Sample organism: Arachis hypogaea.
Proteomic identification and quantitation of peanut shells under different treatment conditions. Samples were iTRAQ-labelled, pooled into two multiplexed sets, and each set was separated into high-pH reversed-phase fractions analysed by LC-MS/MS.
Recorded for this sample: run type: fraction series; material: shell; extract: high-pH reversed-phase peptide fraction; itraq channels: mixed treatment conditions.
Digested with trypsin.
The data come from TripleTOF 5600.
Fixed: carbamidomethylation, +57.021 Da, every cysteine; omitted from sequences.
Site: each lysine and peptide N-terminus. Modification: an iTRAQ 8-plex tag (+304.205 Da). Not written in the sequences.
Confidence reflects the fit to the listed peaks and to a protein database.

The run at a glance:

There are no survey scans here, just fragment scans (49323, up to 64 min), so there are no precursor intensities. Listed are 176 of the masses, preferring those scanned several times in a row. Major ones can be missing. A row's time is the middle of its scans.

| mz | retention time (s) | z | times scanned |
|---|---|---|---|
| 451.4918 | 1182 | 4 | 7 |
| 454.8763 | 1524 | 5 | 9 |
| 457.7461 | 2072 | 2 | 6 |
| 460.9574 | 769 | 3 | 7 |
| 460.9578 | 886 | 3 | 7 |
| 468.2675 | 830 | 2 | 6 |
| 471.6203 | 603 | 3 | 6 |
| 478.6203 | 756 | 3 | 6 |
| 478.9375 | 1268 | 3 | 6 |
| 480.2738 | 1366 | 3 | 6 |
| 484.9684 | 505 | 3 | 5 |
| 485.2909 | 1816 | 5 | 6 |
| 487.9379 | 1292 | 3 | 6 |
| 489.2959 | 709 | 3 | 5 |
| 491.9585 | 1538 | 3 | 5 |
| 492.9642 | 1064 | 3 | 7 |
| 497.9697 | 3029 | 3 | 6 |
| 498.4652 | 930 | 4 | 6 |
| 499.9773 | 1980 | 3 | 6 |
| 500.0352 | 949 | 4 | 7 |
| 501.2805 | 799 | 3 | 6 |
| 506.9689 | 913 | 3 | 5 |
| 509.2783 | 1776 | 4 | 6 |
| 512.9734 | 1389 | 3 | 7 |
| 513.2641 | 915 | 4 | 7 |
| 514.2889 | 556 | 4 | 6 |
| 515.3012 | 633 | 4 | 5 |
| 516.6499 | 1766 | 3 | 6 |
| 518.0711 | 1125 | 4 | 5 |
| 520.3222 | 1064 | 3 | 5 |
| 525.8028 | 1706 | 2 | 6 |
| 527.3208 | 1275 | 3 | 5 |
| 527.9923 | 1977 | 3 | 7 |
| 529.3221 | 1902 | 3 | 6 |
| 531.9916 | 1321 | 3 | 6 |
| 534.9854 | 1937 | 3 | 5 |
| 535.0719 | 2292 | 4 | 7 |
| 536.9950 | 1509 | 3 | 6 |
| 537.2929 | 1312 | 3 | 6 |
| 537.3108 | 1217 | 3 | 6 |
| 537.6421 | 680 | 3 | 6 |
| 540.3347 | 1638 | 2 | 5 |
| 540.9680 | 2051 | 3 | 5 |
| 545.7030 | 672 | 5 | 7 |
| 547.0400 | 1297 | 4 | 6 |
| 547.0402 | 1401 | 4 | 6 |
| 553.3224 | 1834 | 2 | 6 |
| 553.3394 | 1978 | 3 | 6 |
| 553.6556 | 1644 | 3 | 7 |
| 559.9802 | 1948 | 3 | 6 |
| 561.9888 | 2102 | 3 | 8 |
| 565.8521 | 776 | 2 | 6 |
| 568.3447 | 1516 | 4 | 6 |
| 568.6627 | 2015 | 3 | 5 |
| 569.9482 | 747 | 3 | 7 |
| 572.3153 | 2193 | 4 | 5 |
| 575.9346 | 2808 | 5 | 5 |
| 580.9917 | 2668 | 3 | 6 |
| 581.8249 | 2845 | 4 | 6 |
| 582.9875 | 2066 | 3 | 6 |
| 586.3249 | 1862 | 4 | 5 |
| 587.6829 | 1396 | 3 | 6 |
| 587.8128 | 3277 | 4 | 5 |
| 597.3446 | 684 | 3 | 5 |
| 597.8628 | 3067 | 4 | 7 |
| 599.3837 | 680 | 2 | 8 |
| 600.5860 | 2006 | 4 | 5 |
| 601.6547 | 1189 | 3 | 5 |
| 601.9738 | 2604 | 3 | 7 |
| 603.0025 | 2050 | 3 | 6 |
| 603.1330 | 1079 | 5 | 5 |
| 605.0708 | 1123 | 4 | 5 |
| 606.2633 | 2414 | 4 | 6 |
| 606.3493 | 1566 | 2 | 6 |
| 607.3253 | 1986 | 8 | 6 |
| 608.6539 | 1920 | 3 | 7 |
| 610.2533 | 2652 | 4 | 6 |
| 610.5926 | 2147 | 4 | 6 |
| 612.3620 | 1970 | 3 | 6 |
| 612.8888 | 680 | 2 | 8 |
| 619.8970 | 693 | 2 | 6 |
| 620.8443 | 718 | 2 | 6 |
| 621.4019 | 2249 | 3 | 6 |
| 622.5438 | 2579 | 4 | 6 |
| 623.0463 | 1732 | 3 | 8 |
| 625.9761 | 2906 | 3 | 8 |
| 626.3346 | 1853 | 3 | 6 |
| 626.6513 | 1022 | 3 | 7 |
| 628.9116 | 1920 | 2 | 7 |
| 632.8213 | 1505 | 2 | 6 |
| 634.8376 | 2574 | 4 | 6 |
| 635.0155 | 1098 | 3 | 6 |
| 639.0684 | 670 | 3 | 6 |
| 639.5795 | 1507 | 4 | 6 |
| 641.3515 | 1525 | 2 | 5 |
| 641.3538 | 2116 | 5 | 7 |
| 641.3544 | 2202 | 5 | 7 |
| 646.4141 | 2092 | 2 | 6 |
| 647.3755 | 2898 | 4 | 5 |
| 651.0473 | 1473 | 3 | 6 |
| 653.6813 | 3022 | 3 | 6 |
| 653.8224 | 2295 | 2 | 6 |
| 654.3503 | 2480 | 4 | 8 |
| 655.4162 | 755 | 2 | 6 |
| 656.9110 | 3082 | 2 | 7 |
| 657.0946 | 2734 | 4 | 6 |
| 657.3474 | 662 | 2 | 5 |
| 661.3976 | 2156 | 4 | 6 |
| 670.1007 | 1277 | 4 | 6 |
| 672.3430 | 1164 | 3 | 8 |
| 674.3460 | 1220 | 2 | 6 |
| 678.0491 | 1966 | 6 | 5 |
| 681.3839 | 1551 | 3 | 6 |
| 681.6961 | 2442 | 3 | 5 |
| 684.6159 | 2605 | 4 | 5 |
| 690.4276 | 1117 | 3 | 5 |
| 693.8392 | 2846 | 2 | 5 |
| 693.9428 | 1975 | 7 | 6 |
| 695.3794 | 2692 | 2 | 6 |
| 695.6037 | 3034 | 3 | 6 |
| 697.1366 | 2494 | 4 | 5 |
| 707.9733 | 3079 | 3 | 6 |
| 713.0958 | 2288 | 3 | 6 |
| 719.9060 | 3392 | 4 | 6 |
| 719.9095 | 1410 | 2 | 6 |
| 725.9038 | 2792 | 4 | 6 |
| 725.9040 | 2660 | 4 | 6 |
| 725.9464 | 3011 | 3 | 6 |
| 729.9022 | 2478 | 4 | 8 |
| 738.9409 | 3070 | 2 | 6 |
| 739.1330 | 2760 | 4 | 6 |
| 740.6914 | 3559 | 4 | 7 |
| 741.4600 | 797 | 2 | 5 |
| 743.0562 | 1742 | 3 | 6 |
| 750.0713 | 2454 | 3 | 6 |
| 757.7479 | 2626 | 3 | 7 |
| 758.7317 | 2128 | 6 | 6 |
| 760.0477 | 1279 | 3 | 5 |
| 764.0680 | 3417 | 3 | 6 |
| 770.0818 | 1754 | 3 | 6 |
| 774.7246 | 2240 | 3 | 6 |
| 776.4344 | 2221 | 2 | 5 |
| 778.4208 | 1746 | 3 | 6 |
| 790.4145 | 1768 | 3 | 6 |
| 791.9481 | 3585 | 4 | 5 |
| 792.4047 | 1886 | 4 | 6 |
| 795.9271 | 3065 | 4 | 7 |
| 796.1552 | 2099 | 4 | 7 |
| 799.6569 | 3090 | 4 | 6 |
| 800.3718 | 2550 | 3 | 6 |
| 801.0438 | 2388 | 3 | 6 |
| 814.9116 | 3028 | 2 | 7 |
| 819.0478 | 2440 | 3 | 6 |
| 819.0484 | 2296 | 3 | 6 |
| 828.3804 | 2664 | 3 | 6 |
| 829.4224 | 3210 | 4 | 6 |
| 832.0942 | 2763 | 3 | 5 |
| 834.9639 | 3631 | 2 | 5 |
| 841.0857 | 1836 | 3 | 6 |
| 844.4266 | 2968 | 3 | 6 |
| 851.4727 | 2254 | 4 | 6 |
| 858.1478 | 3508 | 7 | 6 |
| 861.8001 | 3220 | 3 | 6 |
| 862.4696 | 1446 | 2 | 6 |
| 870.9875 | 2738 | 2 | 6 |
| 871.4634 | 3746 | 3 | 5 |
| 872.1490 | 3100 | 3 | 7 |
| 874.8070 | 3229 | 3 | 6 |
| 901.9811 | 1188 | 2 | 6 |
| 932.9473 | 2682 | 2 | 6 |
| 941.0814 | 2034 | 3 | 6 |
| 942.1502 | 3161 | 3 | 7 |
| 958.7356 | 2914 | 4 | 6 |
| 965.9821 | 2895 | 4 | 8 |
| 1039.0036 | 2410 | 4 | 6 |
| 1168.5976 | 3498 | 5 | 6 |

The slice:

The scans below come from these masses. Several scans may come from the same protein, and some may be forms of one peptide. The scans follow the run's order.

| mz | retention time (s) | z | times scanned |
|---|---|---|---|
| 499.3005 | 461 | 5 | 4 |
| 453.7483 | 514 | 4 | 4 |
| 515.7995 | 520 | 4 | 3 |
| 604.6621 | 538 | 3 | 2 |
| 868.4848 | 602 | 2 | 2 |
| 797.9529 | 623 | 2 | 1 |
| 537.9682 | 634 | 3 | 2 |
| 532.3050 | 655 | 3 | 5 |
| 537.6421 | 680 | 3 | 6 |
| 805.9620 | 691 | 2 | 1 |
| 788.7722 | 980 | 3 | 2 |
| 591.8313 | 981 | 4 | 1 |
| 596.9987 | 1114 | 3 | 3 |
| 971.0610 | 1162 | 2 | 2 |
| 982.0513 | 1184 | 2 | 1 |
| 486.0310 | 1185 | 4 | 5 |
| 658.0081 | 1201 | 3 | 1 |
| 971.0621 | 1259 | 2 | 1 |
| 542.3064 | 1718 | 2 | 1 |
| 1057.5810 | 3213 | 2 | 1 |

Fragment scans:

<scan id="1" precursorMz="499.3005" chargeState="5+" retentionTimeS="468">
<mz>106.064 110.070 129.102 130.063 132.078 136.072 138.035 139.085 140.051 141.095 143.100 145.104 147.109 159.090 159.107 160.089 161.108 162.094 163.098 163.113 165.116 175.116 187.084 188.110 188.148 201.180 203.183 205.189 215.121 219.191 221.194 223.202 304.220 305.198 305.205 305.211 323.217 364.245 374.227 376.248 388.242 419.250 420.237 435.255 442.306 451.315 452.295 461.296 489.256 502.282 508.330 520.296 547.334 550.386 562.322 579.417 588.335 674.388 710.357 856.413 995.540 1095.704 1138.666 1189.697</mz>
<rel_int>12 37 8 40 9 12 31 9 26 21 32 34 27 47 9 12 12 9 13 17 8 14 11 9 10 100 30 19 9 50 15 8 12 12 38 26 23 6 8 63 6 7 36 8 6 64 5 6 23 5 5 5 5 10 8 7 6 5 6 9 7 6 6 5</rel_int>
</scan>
Fragment matches:
- 451.315: y1
- 376.248: b1
- 159.090: immonium W
- 305.211: cleaved tag
- 562.322: b2
- 442.306: y2++
- 1138.666: b5
First choice: AWSGKEENVKK (98%)
Protein: Fructose-bisphosphate aldolase (Ahy_A07g032979, T2B9M0)

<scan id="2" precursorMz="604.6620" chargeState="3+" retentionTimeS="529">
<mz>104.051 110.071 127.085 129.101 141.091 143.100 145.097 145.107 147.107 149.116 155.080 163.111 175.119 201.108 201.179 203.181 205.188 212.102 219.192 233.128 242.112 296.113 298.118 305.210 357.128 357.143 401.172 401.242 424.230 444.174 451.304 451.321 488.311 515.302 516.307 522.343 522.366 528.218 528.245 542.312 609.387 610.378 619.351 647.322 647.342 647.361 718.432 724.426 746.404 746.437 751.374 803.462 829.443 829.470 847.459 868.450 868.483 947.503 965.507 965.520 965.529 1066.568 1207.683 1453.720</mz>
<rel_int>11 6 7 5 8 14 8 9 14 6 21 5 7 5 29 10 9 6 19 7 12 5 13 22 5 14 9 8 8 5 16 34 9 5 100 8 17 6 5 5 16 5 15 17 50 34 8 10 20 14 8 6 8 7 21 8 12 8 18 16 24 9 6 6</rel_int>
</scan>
Fragment matches:
- 516.307: b2
- 647.342: b3
- 451.321: y1
- 847.459: b5
- 746.404: b4
- 965.520: y7
- 609.387: y3
- 619.351: a3
- 357.143: int(PGSD)
- 868.483: y6
- 242.112: int(PGS)
- 104.051: immonium M
- 724.426: y4
- 488.311: a2
- 1066.568: y8
- 829.443: b5-H2O
- 947.503: y7-H2O
- 444.174: int(PGSDS)
First choice: PNMVTPGSDSAK (99%)
Protein: Fructose-bisphosphate aldolase (Ahy_A07g032979, T2B9M0)

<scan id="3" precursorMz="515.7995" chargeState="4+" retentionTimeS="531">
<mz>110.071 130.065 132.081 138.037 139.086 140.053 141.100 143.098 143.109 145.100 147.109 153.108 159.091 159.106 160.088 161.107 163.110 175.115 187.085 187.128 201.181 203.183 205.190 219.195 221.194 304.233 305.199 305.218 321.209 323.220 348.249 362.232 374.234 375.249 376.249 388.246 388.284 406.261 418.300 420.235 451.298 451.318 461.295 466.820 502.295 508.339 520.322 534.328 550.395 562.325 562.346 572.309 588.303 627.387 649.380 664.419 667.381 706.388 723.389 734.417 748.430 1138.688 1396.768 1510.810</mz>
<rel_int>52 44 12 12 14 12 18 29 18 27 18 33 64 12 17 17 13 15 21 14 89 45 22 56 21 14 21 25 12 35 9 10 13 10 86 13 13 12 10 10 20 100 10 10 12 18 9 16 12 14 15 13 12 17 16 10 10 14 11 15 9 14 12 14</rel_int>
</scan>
Against scan 1, this peptide measures about 432.30 Da lighter. The peaks in common include scan 1's b1, b2, b5 and y1.
Fragment matches:
- 451.318: y1
- 376.249: b1
- 159.091: immonium W
- 534.328: a2
- 562.325: b2
- 1138.688: b5
- 1510.810: b8
- 706.388: b4
- 1396.768: b7
- 550.395: y2
- 664.419: y3
- 348.249: a1
First choice: AWSGKEENVK (99%)
Protein: Fructose-bisphosphate aldolase (Ahy_A07g032979, T2B9M0)

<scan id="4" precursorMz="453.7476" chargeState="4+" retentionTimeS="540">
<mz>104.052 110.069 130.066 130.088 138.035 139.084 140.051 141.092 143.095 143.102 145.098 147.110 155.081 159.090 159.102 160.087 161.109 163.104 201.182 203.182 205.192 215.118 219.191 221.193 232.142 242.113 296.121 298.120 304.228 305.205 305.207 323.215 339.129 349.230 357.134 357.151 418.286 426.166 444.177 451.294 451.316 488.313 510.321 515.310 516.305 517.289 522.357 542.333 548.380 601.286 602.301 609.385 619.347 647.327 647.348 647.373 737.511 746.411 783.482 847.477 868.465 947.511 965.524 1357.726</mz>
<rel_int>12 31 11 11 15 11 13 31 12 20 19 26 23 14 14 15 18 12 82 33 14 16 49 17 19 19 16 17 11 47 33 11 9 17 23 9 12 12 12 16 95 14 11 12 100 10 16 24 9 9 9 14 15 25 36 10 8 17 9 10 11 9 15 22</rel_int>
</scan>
Same neutral mass as scan 2, in a different charge state and at about the same time. Shared peaks include that scan's b2, b3, b4, b5, y1, y3, y6 and y7.
Fragment matches:
- 516.305: b2
- 451.316: y1
- 647.348: b3
- 242.113: int(PGS)
- 746.411: b4
- 522.357: y2
- 965.524: y7
- 619.347: a3
- 609.385: y3
- 488.313: a2
- 104.052: immonium M
- 868.465: y6
- 847.477: b5
- 947.511: y7-H2O
First choice: PNMVTPGSDSAK (99%)
Protein: Fructose-bisphosphate aldolase (Ahy_A07g032979, T2B9M0)

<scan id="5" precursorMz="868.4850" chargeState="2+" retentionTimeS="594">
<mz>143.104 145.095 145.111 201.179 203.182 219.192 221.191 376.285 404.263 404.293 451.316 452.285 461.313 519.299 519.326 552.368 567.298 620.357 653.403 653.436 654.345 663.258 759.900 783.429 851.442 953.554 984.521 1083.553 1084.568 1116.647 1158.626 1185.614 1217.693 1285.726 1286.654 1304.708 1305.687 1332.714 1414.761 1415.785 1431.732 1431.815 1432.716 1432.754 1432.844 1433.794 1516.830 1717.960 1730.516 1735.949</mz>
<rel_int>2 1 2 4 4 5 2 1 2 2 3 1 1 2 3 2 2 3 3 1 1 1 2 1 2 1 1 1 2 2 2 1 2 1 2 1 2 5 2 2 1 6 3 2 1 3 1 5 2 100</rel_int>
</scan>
Fragment matches:
- 1332.714: y9
- 451.316: y1
- 620.357: b3
- 653.403: y3
- 519.299: b2
- 552.368: y2
- 783.429: b4
- 376.285: a1
- 1083.553: b7
- 953.554: y6
First choice: VDTYSNVTTK (90%)
Protein: Mitochondrial outer membrane protein porin (Ahy_A01g001510, A0A445ENH5)

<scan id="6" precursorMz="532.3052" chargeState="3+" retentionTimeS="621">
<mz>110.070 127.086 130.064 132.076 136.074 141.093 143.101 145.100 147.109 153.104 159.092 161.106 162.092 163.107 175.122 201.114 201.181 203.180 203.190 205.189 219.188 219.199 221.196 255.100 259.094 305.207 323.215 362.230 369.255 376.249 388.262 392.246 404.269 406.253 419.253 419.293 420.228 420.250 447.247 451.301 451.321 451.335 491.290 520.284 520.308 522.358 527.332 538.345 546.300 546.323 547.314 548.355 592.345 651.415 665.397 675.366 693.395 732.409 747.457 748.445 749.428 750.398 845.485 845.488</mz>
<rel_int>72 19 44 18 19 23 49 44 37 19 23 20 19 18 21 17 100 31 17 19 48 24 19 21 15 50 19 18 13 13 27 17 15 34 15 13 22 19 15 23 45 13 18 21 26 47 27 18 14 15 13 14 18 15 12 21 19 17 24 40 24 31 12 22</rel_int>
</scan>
Fragment matches:
- 522.358: y2
- 451.321: y1
- 748.445: y4
- 406.253: b1
- 750.398: b4
- 159.092: immonium W
- 845.488: y5
- 675.366: b3-H2O
- 693.395: b3
- 592.345: b2
- 732.409: b4-H2O
- 665.397: a3
First choice: TWTGPPEAK (99%)
Protein: HSR203J protein (hsr203J, D5LG62)

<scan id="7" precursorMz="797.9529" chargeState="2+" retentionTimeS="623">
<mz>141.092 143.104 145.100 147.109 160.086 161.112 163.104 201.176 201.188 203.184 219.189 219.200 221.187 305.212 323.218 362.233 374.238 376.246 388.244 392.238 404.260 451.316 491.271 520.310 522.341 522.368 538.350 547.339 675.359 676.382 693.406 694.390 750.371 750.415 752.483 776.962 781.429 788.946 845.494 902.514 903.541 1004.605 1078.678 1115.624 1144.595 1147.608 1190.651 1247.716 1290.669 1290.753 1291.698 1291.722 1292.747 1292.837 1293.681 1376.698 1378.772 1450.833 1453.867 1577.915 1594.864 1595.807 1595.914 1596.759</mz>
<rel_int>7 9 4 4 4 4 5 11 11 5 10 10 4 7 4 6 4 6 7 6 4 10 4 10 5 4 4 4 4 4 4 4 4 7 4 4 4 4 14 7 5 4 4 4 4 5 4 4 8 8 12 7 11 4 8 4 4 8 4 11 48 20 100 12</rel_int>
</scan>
Same neutral mass as scan 6, in a different charge state and at about the same time. The peaks in common include that scan's b4, y1 and y5.
Fragment matches:
- 845.494: y5
- 451.316: y1
- 750.415: b4
- 305.212: cleaved tag
- 902.514: y6
- 1144.595: b8
- 788.946: parent-H2O++
First choice: TWTGPPEAK (90%)
Protein: HSR203J protein (hsr203J, D5LG62)

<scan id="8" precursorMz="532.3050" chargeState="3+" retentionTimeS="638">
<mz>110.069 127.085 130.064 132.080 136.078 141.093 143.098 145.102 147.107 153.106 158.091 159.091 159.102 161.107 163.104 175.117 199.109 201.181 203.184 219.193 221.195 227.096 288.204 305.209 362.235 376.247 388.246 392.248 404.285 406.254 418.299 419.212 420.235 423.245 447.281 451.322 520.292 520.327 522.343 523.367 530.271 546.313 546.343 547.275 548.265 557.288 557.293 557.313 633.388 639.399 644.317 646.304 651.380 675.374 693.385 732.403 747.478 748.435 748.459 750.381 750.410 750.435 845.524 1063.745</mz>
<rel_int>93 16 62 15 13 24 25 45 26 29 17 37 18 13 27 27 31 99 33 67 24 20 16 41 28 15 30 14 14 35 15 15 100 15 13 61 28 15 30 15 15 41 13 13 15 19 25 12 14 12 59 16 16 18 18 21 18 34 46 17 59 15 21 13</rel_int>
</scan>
The same precursor as scan 6 and at about the same time. The peaks in common include that scan's b1, b3, b4, y1 and y4.
Fragment matches:
- 451.322: y1
- 750.410: b4
- 748.459: y4
- 159.091: immonium W
- 406.254: b1
- 732.403: b4-H2O
- 675.374: b3-H2O
- 693.385: b3
- 633.388: y3-H2O
First choice: TWTGPPEAK (98%)
Protein: HSR203J protein (hsr203J, D5LG62)

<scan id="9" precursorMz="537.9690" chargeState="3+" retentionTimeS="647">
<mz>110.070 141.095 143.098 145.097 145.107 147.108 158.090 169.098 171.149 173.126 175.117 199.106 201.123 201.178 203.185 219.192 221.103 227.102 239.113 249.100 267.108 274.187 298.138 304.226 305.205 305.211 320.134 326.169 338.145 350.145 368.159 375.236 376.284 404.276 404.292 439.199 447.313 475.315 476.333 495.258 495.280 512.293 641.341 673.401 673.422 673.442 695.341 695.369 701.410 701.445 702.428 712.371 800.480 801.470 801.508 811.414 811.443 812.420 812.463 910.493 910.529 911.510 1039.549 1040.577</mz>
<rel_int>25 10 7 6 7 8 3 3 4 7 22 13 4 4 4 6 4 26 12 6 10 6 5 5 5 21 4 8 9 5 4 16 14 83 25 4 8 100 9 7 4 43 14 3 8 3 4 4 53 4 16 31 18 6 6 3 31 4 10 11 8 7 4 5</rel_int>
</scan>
Fragment matches: -
First choice: no reliable match

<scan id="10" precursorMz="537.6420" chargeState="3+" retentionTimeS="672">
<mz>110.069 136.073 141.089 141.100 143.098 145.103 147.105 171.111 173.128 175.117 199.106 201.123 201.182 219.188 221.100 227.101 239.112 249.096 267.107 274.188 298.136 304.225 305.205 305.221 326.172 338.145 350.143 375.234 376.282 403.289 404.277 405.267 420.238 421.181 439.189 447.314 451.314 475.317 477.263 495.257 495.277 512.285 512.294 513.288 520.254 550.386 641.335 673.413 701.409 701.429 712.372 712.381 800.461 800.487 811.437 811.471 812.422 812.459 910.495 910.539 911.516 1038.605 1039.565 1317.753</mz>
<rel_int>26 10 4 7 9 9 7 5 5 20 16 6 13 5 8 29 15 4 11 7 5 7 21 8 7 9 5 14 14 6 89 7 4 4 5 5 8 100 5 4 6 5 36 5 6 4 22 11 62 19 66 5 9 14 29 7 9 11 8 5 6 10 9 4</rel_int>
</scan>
Fragment matches:
- 475.317: b2
- 404.277: b1
- 712.372: y6
- 701.409: b4
- 512.294: y4
- 227.101: int(PE)
- 811.437: y7
- 110.069: immonium H
- 641.335: y5
- 175.117: y1
- 199.106: int(PE-CO)
- 239.112: int(HT)
- 800.487: b5
- 376.282: a1
- 375.234: y3
- 267.107: int(EH)
- 673.413: a4
- 1039.565: y9
- 338.145: int(AEH)
- 910.495: y8
- 326.172: int(PEV)
- 274.188: y2
- 201.123: int(TV)
- 495.277: y4-NH3
- 173.128: int(TV-CO)
- 439.189: int(AEHT)
- 171.111: int(VA)
- 249.096: int(EH-H2O)
First choice: VAPEVVAEHTVR (99%)
Protein: Fructose-bisphosphate aldolase (Ahy_A07g032979, T2B9M0)

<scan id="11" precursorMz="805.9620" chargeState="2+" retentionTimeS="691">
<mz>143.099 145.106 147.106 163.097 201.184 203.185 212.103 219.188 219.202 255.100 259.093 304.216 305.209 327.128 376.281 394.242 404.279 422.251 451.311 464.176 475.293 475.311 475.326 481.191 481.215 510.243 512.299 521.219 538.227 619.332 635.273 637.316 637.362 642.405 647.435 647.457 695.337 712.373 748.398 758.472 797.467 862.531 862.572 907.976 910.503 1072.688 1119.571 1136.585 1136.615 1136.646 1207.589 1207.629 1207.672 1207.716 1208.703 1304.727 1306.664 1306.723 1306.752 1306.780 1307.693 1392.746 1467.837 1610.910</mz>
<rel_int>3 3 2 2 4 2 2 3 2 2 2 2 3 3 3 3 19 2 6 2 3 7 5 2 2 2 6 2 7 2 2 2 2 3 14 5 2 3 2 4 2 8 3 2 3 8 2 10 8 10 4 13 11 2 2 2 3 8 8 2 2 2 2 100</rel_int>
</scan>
The same neutral mass as scan 10, at another charge and at about the same time. Shared peaks include scan 10's b1, b2, y4, y6 and y8.
Fragment matches:
- 1610.910: parent
- 404.279: b1
- 1207.629: y11
- 1136.615: y10
- 475.311: b2
- 512.299: y4
- 305.209: cleaved tag
- 712.373: y6
- 376.281: a1
- 910.503: y8
- 695.337: y6-NH3
- 1119.571: y10-NH3
First choice: VAPEVVAEHTVR (90%)
Protein: Fructose-bisphosphate aldolase (Ahy_A07g032979, T2B9M0)

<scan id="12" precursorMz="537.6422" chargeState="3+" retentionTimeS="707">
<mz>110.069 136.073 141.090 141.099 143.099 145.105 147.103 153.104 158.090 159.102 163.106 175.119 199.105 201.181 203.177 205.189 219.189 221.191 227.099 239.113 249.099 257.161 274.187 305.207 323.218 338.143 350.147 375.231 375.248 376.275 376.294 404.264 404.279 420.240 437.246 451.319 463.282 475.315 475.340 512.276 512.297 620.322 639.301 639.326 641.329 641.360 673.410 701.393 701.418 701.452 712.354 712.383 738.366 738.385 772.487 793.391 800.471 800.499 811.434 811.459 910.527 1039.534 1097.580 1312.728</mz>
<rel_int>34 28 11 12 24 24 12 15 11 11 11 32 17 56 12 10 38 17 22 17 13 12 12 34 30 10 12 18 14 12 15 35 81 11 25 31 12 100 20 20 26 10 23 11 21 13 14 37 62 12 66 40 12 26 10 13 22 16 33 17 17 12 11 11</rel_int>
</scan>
Same precursor as scan 10. Recurring here: that scan's b5, y1, y2, y3, y4, y5, y6 and y7.
Fragment matches:
- 475.315: b2
- 404.279: b1
- 701.418: b4
- 712.383: y6
- 110.069: immonium H
- 811.434: y7
- 175.119: y1
- 512.297: y4
- 800.471: b5
- 641.329: y5
- 375.231: y3
- 910.527: y8
- 1039.534: y9
- 274.187: y2
- 257.161: y2-NH3
- 158.090: y1-NH3
- 338.143: int(AEH)
- 772.487: a5
First choice: VAPEVVAEHTVR (99%)
Protein: Fructose-bisphosphate aldolase (Ahy_A07g032979, T2B9M0)

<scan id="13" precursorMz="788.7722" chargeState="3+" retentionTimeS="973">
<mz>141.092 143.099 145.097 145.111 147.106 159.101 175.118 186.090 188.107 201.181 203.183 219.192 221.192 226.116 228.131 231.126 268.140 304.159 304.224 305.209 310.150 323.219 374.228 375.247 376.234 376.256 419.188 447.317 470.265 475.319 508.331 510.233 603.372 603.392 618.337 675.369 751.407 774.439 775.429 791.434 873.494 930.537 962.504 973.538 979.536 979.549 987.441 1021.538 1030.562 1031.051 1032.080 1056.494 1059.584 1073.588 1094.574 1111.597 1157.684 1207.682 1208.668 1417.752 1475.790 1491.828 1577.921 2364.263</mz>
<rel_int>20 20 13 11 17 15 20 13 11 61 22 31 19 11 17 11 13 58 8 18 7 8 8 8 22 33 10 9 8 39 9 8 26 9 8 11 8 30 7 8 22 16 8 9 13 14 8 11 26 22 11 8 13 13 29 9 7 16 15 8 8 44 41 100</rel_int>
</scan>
Fragment matches:
- 304.159: y2
- 1491.828: y10
- 475.319: b2
- 376.256: b1
- 774.439: b5
- 1094.574: y6
- 603.372: b3
- 873.494: b6
- 175.118: y1
- 1207.682: y7
- 930.537: b7
- 979.549: y5
- 419.188: y3
- 447.317: a2
- 962.504: y5-NH3
- 1417.752: y9-NH3
First choice: AVQGNVGQVLDQKDER (99%)
Protein: ABC transporter E family member (Ahy_Scaffold1g107279, A0A444WV33)

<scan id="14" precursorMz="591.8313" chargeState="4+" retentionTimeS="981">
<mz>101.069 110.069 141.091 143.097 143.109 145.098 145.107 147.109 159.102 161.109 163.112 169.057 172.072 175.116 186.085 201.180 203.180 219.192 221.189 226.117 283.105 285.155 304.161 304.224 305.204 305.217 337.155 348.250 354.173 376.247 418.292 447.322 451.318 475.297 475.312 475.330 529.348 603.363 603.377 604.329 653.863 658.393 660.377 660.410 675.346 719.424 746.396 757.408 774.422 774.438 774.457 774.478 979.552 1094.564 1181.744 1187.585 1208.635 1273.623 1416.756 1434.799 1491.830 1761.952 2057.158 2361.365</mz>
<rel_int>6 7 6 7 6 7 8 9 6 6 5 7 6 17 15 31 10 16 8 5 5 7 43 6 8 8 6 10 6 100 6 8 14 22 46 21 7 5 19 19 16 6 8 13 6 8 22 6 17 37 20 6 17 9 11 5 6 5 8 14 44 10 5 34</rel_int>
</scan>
Same neutral mass as scan 13, in a different charge state and at about the same time. Shared peaks include that scan's b2, b3, b5, y1, y2, y5, y6 and y10.
Fragment matches:
- 376.247: b1
- 475.312: b2
- 1491.830: y10
- 304.161: y2
- 774.438: b5
- 746.396: y10++
- 604.329: y7++
- 603.377: b3
- 979.552: y5
- 175.116: y1
- 653.863: y8++
- 186.085: int(QG)
- 1434.799: y9
- 660.410: b4
- 1761.952: y13
- 348.250: a1
- 1094.564: y6
- 447.322: a2
- 1416.756: y9-H2O
- 285.155: int(VQG)
- 757.408: b5-NH3
- 172.072: int(GN)
First choice: AVQGNVGQVLDQKDER (99%)
Protein: ABC transporter E family member (Ahy_Scaffold1g107279, A0A444WV33)

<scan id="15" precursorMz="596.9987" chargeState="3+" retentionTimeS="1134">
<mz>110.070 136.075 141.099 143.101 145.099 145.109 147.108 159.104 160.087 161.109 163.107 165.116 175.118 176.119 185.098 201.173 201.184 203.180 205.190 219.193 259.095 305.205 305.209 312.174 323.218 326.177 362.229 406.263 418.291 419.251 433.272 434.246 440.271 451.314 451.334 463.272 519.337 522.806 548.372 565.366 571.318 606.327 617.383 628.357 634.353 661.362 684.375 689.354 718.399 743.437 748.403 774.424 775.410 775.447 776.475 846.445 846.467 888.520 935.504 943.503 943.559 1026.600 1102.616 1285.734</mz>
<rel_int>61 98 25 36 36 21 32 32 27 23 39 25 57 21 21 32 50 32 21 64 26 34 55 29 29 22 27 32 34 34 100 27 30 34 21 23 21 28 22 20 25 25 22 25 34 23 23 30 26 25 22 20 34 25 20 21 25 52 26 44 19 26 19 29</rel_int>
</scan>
Fragment matches:
- 433.272: b1
- 175.118: y1
- 305.209: cleaved tag
- 943.503: b6
- 718.399: b4
- 846.467: b5
First choice: QIDGQPAGTSLLER (90%)
Protein: Lysosomal Pro-X carboxypeptidase (Ahy_A01g003312, A0A445ESM2)

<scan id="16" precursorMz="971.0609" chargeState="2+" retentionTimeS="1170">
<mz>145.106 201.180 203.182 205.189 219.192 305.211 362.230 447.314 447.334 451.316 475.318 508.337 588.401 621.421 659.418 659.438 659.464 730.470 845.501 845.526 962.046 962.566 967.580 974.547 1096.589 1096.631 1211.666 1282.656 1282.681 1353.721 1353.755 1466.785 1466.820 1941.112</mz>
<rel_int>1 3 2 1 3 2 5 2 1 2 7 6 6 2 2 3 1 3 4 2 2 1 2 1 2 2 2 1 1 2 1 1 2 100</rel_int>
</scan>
Fragment matches:
- 1941.112: parent
- 475.318: b2
- 588.401: b3
- 508.337: y2
- 362.230: b1
- 845.501: b6
- 659.438: b4
- 730.470: b5
- 1353.721: y11
- 451.316: y1
- 1211.666: y9
- 621.421: y3
- 305.211: cleaved tag
- 1096.631: y8
- 967.580: y7
- 962.046: parent-H2O++
- 974.547: b7
- 1466.785: y12
- 1282.681: y10
First choice: GILAADESTGTIGK (99%)
Protein: Fructose-bisphosphate aldolase (Ahy_A07g032979, T2B9M0)

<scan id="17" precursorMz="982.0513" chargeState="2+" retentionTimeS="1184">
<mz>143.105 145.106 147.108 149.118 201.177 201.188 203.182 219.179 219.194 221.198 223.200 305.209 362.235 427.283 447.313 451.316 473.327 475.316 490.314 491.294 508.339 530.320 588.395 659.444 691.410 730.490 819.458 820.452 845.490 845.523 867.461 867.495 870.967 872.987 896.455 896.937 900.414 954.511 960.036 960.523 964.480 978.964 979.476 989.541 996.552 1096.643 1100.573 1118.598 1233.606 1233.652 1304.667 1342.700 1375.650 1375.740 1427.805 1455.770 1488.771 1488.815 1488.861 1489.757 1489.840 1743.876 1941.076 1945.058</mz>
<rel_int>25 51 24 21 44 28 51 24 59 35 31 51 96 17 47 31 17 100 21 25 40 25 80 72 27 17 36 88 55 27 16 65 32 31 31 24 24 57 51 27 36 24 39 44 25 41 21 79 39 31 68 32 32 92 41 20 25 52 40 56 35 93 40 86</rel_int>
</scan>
Against scan 16, this peptide measures about 21.98 Da heavier. The peaks in common include scan 16's b1, b2, b3, b4, b6, y1 and y2. Moved by the same mass: scan 16's y8 to 1118.598, y10 to 1304.667, y12 to 1488.771.
Fragment matches:
- 475.316: b2
- 362.235: b1
- 588.395: b3
- 1118.598: y8
- 659.444: b4
- 1304.667: y10
- 845.490: b6
- 508.339: y2
- 1233.606: y9
- 1342.700: b11
- 451.316: y1
- 1488.771: y12
- 1100.573: y8-H2O
- 1455.770: b12
- 730.490: b5
First choice: GILAADESTGTIGK with a sodium ion in place of a proton (+21.982 Da); the site is not settled (90%)
Protein: Fructose-bisphosphate aldolase (Ahy_A07g032979, T2B9M0)

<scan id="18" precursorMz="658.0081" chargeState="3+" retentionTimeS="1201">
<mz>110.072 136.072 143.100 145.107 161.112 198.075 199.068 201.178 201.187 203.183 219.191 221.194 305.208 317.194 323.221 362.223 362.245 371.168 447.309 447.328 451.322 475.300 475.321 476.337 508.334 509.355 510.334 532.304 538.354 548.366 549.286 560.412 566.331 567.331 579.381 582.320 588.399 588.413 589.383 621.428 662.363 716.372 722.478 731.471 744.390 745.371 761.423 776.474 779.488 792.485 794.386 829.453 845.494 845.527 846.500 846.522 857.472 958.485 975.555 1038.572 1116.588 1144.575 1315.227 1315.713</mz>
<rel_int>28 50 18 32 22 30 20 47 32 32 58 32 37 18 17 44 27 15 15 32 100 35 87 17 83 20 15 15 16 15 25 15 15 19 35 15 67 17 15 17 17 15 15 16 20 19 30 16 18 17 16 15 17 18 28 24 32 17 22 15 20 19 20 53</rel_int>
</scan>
Fragment matches: -
First choice: none found

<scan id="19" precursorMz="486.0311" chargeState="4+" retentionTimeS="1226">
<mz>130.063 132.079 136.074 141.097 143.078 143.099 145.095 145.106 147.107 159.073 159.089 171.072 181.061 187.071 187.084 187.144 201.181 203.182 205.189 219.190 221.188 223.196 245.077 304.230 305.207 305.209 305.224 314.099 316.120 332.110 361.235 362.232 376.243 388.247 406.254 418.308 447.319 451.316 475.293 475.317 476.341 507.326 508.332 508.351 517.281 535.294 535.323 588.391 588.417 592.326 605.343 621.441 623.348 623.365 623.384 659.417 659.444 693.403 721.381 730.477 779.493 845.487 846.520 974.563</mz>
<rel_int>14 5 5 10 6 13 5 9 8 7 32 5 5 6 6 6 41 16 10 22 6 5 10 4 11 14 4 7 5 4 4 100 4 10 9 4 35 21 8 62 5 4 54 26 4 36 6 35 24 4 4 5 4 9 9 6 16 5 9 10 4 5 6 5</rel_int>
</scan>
The same neutral mass as scan 16, at another charge. The peaks in common include that scan's b2, b3, b4, b5, b6, b7, y1 and y2.
Fragment matches:
- 362.232: b1
- 475.317: b2
- 508.332: y2
- 588.391: b3
- 447.319: a2
- 451.316: y1
- 659.444: b4
- 305.209: cleaved tag
- 245.077: int(DE)
- 730.477: b5
- 475.293: y7-H2O++
- 314.099: int(DES-H2O)
- 187.071: int(AD)
- 845.487: b6
- 974.563: b7
- 332.110: int(DES)
- 779.493: y5
First choice: GILAADESTGTIGK (99%)
Protein: Fructose-bisphosphate aldolase (Ahy_A07g032979, T2B9M0)

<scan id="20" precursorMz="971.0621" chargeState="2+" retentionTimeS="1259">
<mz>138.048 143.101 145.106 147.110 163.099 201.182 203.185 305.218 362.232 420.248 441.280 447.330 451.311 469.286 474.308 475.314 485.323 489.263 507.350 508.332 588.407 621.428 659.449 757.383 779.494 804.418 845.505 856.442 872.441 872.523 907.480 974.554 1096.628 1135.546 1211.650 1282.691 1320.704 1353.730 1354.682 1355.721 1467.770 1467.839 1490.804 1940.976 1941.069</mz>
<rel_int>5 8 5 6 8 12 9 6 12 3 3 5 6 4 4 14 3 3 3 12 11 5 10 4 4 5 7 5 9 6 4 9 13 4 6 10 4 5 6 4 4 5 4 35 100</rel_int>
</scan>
Same precursor as scan 16. The peaks in common include scan 16's b7, y1, y2, y3, y8, y9, y10 and y11.
Fragment matches:
- 475.314: b2
- 1096.628: y8
- 362.232: b1
- 508.332: y2
- 588.407: b3
- 1282.691: y10
- 659.449: b4
- 974.554: b7
- 845.505: b6
- 1211.650: y9
- 451.311: y1
- 447.330: a2
- 621.428: y3
- 1353.730: y11
- 779.494: y5
- 1490.804: b13
- 1320.704: b11
First choice: GILAADESTGTIGK (99%)
Protein: Fructose-bisphosphate aldolase (Ahy_A07g032979, T2B9M0)

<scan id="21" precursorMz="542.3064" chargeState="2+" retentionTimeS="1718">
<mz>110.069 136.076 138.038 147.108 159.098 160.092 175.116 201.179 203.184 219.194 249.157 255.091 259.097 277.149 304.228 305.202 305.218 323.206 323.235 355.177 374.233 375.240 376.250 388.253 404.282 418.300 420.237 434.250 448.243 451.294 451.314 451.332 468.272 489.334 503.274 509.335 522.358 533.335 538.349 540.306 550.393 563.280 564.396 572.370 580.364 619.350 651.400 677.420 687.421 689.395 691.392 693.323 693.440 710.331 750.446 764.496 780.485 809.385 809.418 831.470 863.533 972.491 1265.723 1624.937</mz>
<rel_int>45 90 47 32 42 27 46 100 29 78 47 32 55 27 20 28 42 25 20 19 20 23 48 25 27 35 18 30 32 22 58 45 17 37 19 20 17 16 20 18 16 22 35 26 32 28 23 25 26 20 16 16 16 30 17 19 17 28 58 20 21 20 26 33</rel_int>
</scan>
Fragment matches: -
First choice: not identified

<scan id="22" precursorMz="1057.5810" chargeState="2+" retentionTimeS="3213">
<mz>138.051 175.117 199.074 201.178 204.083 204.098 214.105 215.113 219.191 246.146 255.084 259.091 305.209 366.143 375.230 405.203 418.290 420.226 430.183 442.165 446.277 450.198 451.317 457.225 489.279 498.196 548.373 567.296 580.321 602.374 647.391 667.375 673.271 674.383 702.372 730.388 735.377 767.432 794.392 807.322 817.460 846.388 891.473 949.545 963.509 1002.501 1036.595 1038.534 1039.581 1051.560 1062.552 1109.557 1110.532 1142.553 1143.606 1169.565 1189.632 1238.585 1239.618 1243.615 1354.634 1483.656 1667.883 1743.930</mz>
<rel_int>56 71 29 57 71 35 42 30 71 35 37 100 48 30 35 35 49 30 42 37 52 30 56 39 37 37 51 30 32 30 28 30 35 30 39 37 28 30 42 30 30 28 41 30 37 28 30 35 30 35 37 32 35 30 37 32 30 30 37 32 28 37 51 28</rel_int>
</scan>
Fragment matches: -
First choice: no reliable match

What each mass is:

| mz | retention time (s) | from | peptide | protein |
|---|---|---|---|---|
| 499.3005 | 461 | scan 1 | AWSGKEENVKK | Fructose-bisphosphate aldolase (T2B9M0) |
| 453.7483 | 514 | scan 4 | PNMVTPGSDSAK | Fructose-bisphosphate aldolase (T2B9M0) |
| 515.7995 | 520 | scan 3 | AWSGKEENVK | Fructose-bisphosphate aldolase (T2B9M0) |
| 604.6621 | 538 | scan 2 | PNMVTPGSDSAK | Fructose-bisphosphate aldolase (T2B9M0) |
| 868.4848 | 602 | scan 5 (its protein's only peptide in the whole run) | VDTYSNVTTK | Mitochondrial outer membrane protein porin (A0A445ENH5) (rests on one peptide) |
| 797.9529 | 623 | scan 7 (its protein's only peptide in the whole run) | TWTGPPEAK | hsr203J (rests on one peptide) |
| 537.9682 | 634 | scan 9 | no label | - |
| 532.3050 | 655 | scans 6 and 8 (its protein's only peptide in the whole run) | TWTGPPEAK | hsr203J (rests on one peptide) |
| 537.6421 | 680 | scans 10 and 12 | VAPEVVAEHTVR | Fructose-bisphosphate aldolase (T2B9M0) |
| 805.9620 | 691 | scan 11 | VAPEVVAEHTVR | Fructose-bisphosphate aldolase (T2B9M0) |
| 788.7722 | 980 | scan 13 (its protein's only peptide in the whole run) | AVQGNVGQVLDQKDER | ABC transporter E family member (A0A444WV33) (rests on one peptide) |
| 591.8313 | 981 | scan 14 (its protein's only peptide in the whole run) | AVQGNVGQVLDQKDER | ABC transporter E family member (A0A444WV33) (rests on one peptide) |
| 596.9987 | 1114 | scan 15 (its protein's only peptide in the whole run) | QIDGQPAGTSLLER | Lysosomal Pro-X carboxypeptidase (A0A445ESM2) (rests on one peptide) |
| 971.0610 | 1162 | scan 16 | GILAADESTGTIGK | Fructose-bisphosphate aldolase (T2B9M0) |
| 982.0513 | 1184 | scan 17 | GILAADESTGTIGK + a sodium ion in place of a proton (+21.982 Da) (site open) | Fructose-bisphosphate aldolase (T2B9M0) |
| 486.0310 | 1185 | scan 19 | GILAADESTGTIGK | Fructose-bisphosphate aldolase (T2B9M0) |
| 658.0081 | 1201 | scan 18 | no label | - |
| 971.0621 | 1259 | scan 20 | GILAADESTGTIGK | Fructose-bisphosphate aldolase (T2B9M0) |
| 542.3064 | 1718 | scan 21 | no label | - |
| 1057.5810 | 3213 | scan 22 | no label | - |

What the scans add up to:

- Scans 1, 2, 3, 4, 10, 11, 12, 16, 17, 19 and 20: 5 peptides of Fructose-bisphosphate aldolase (Ahy_A07g032979, T2B9M0). These scans cover residues 25-38, 226-249 and 307-317 of its 358 residues.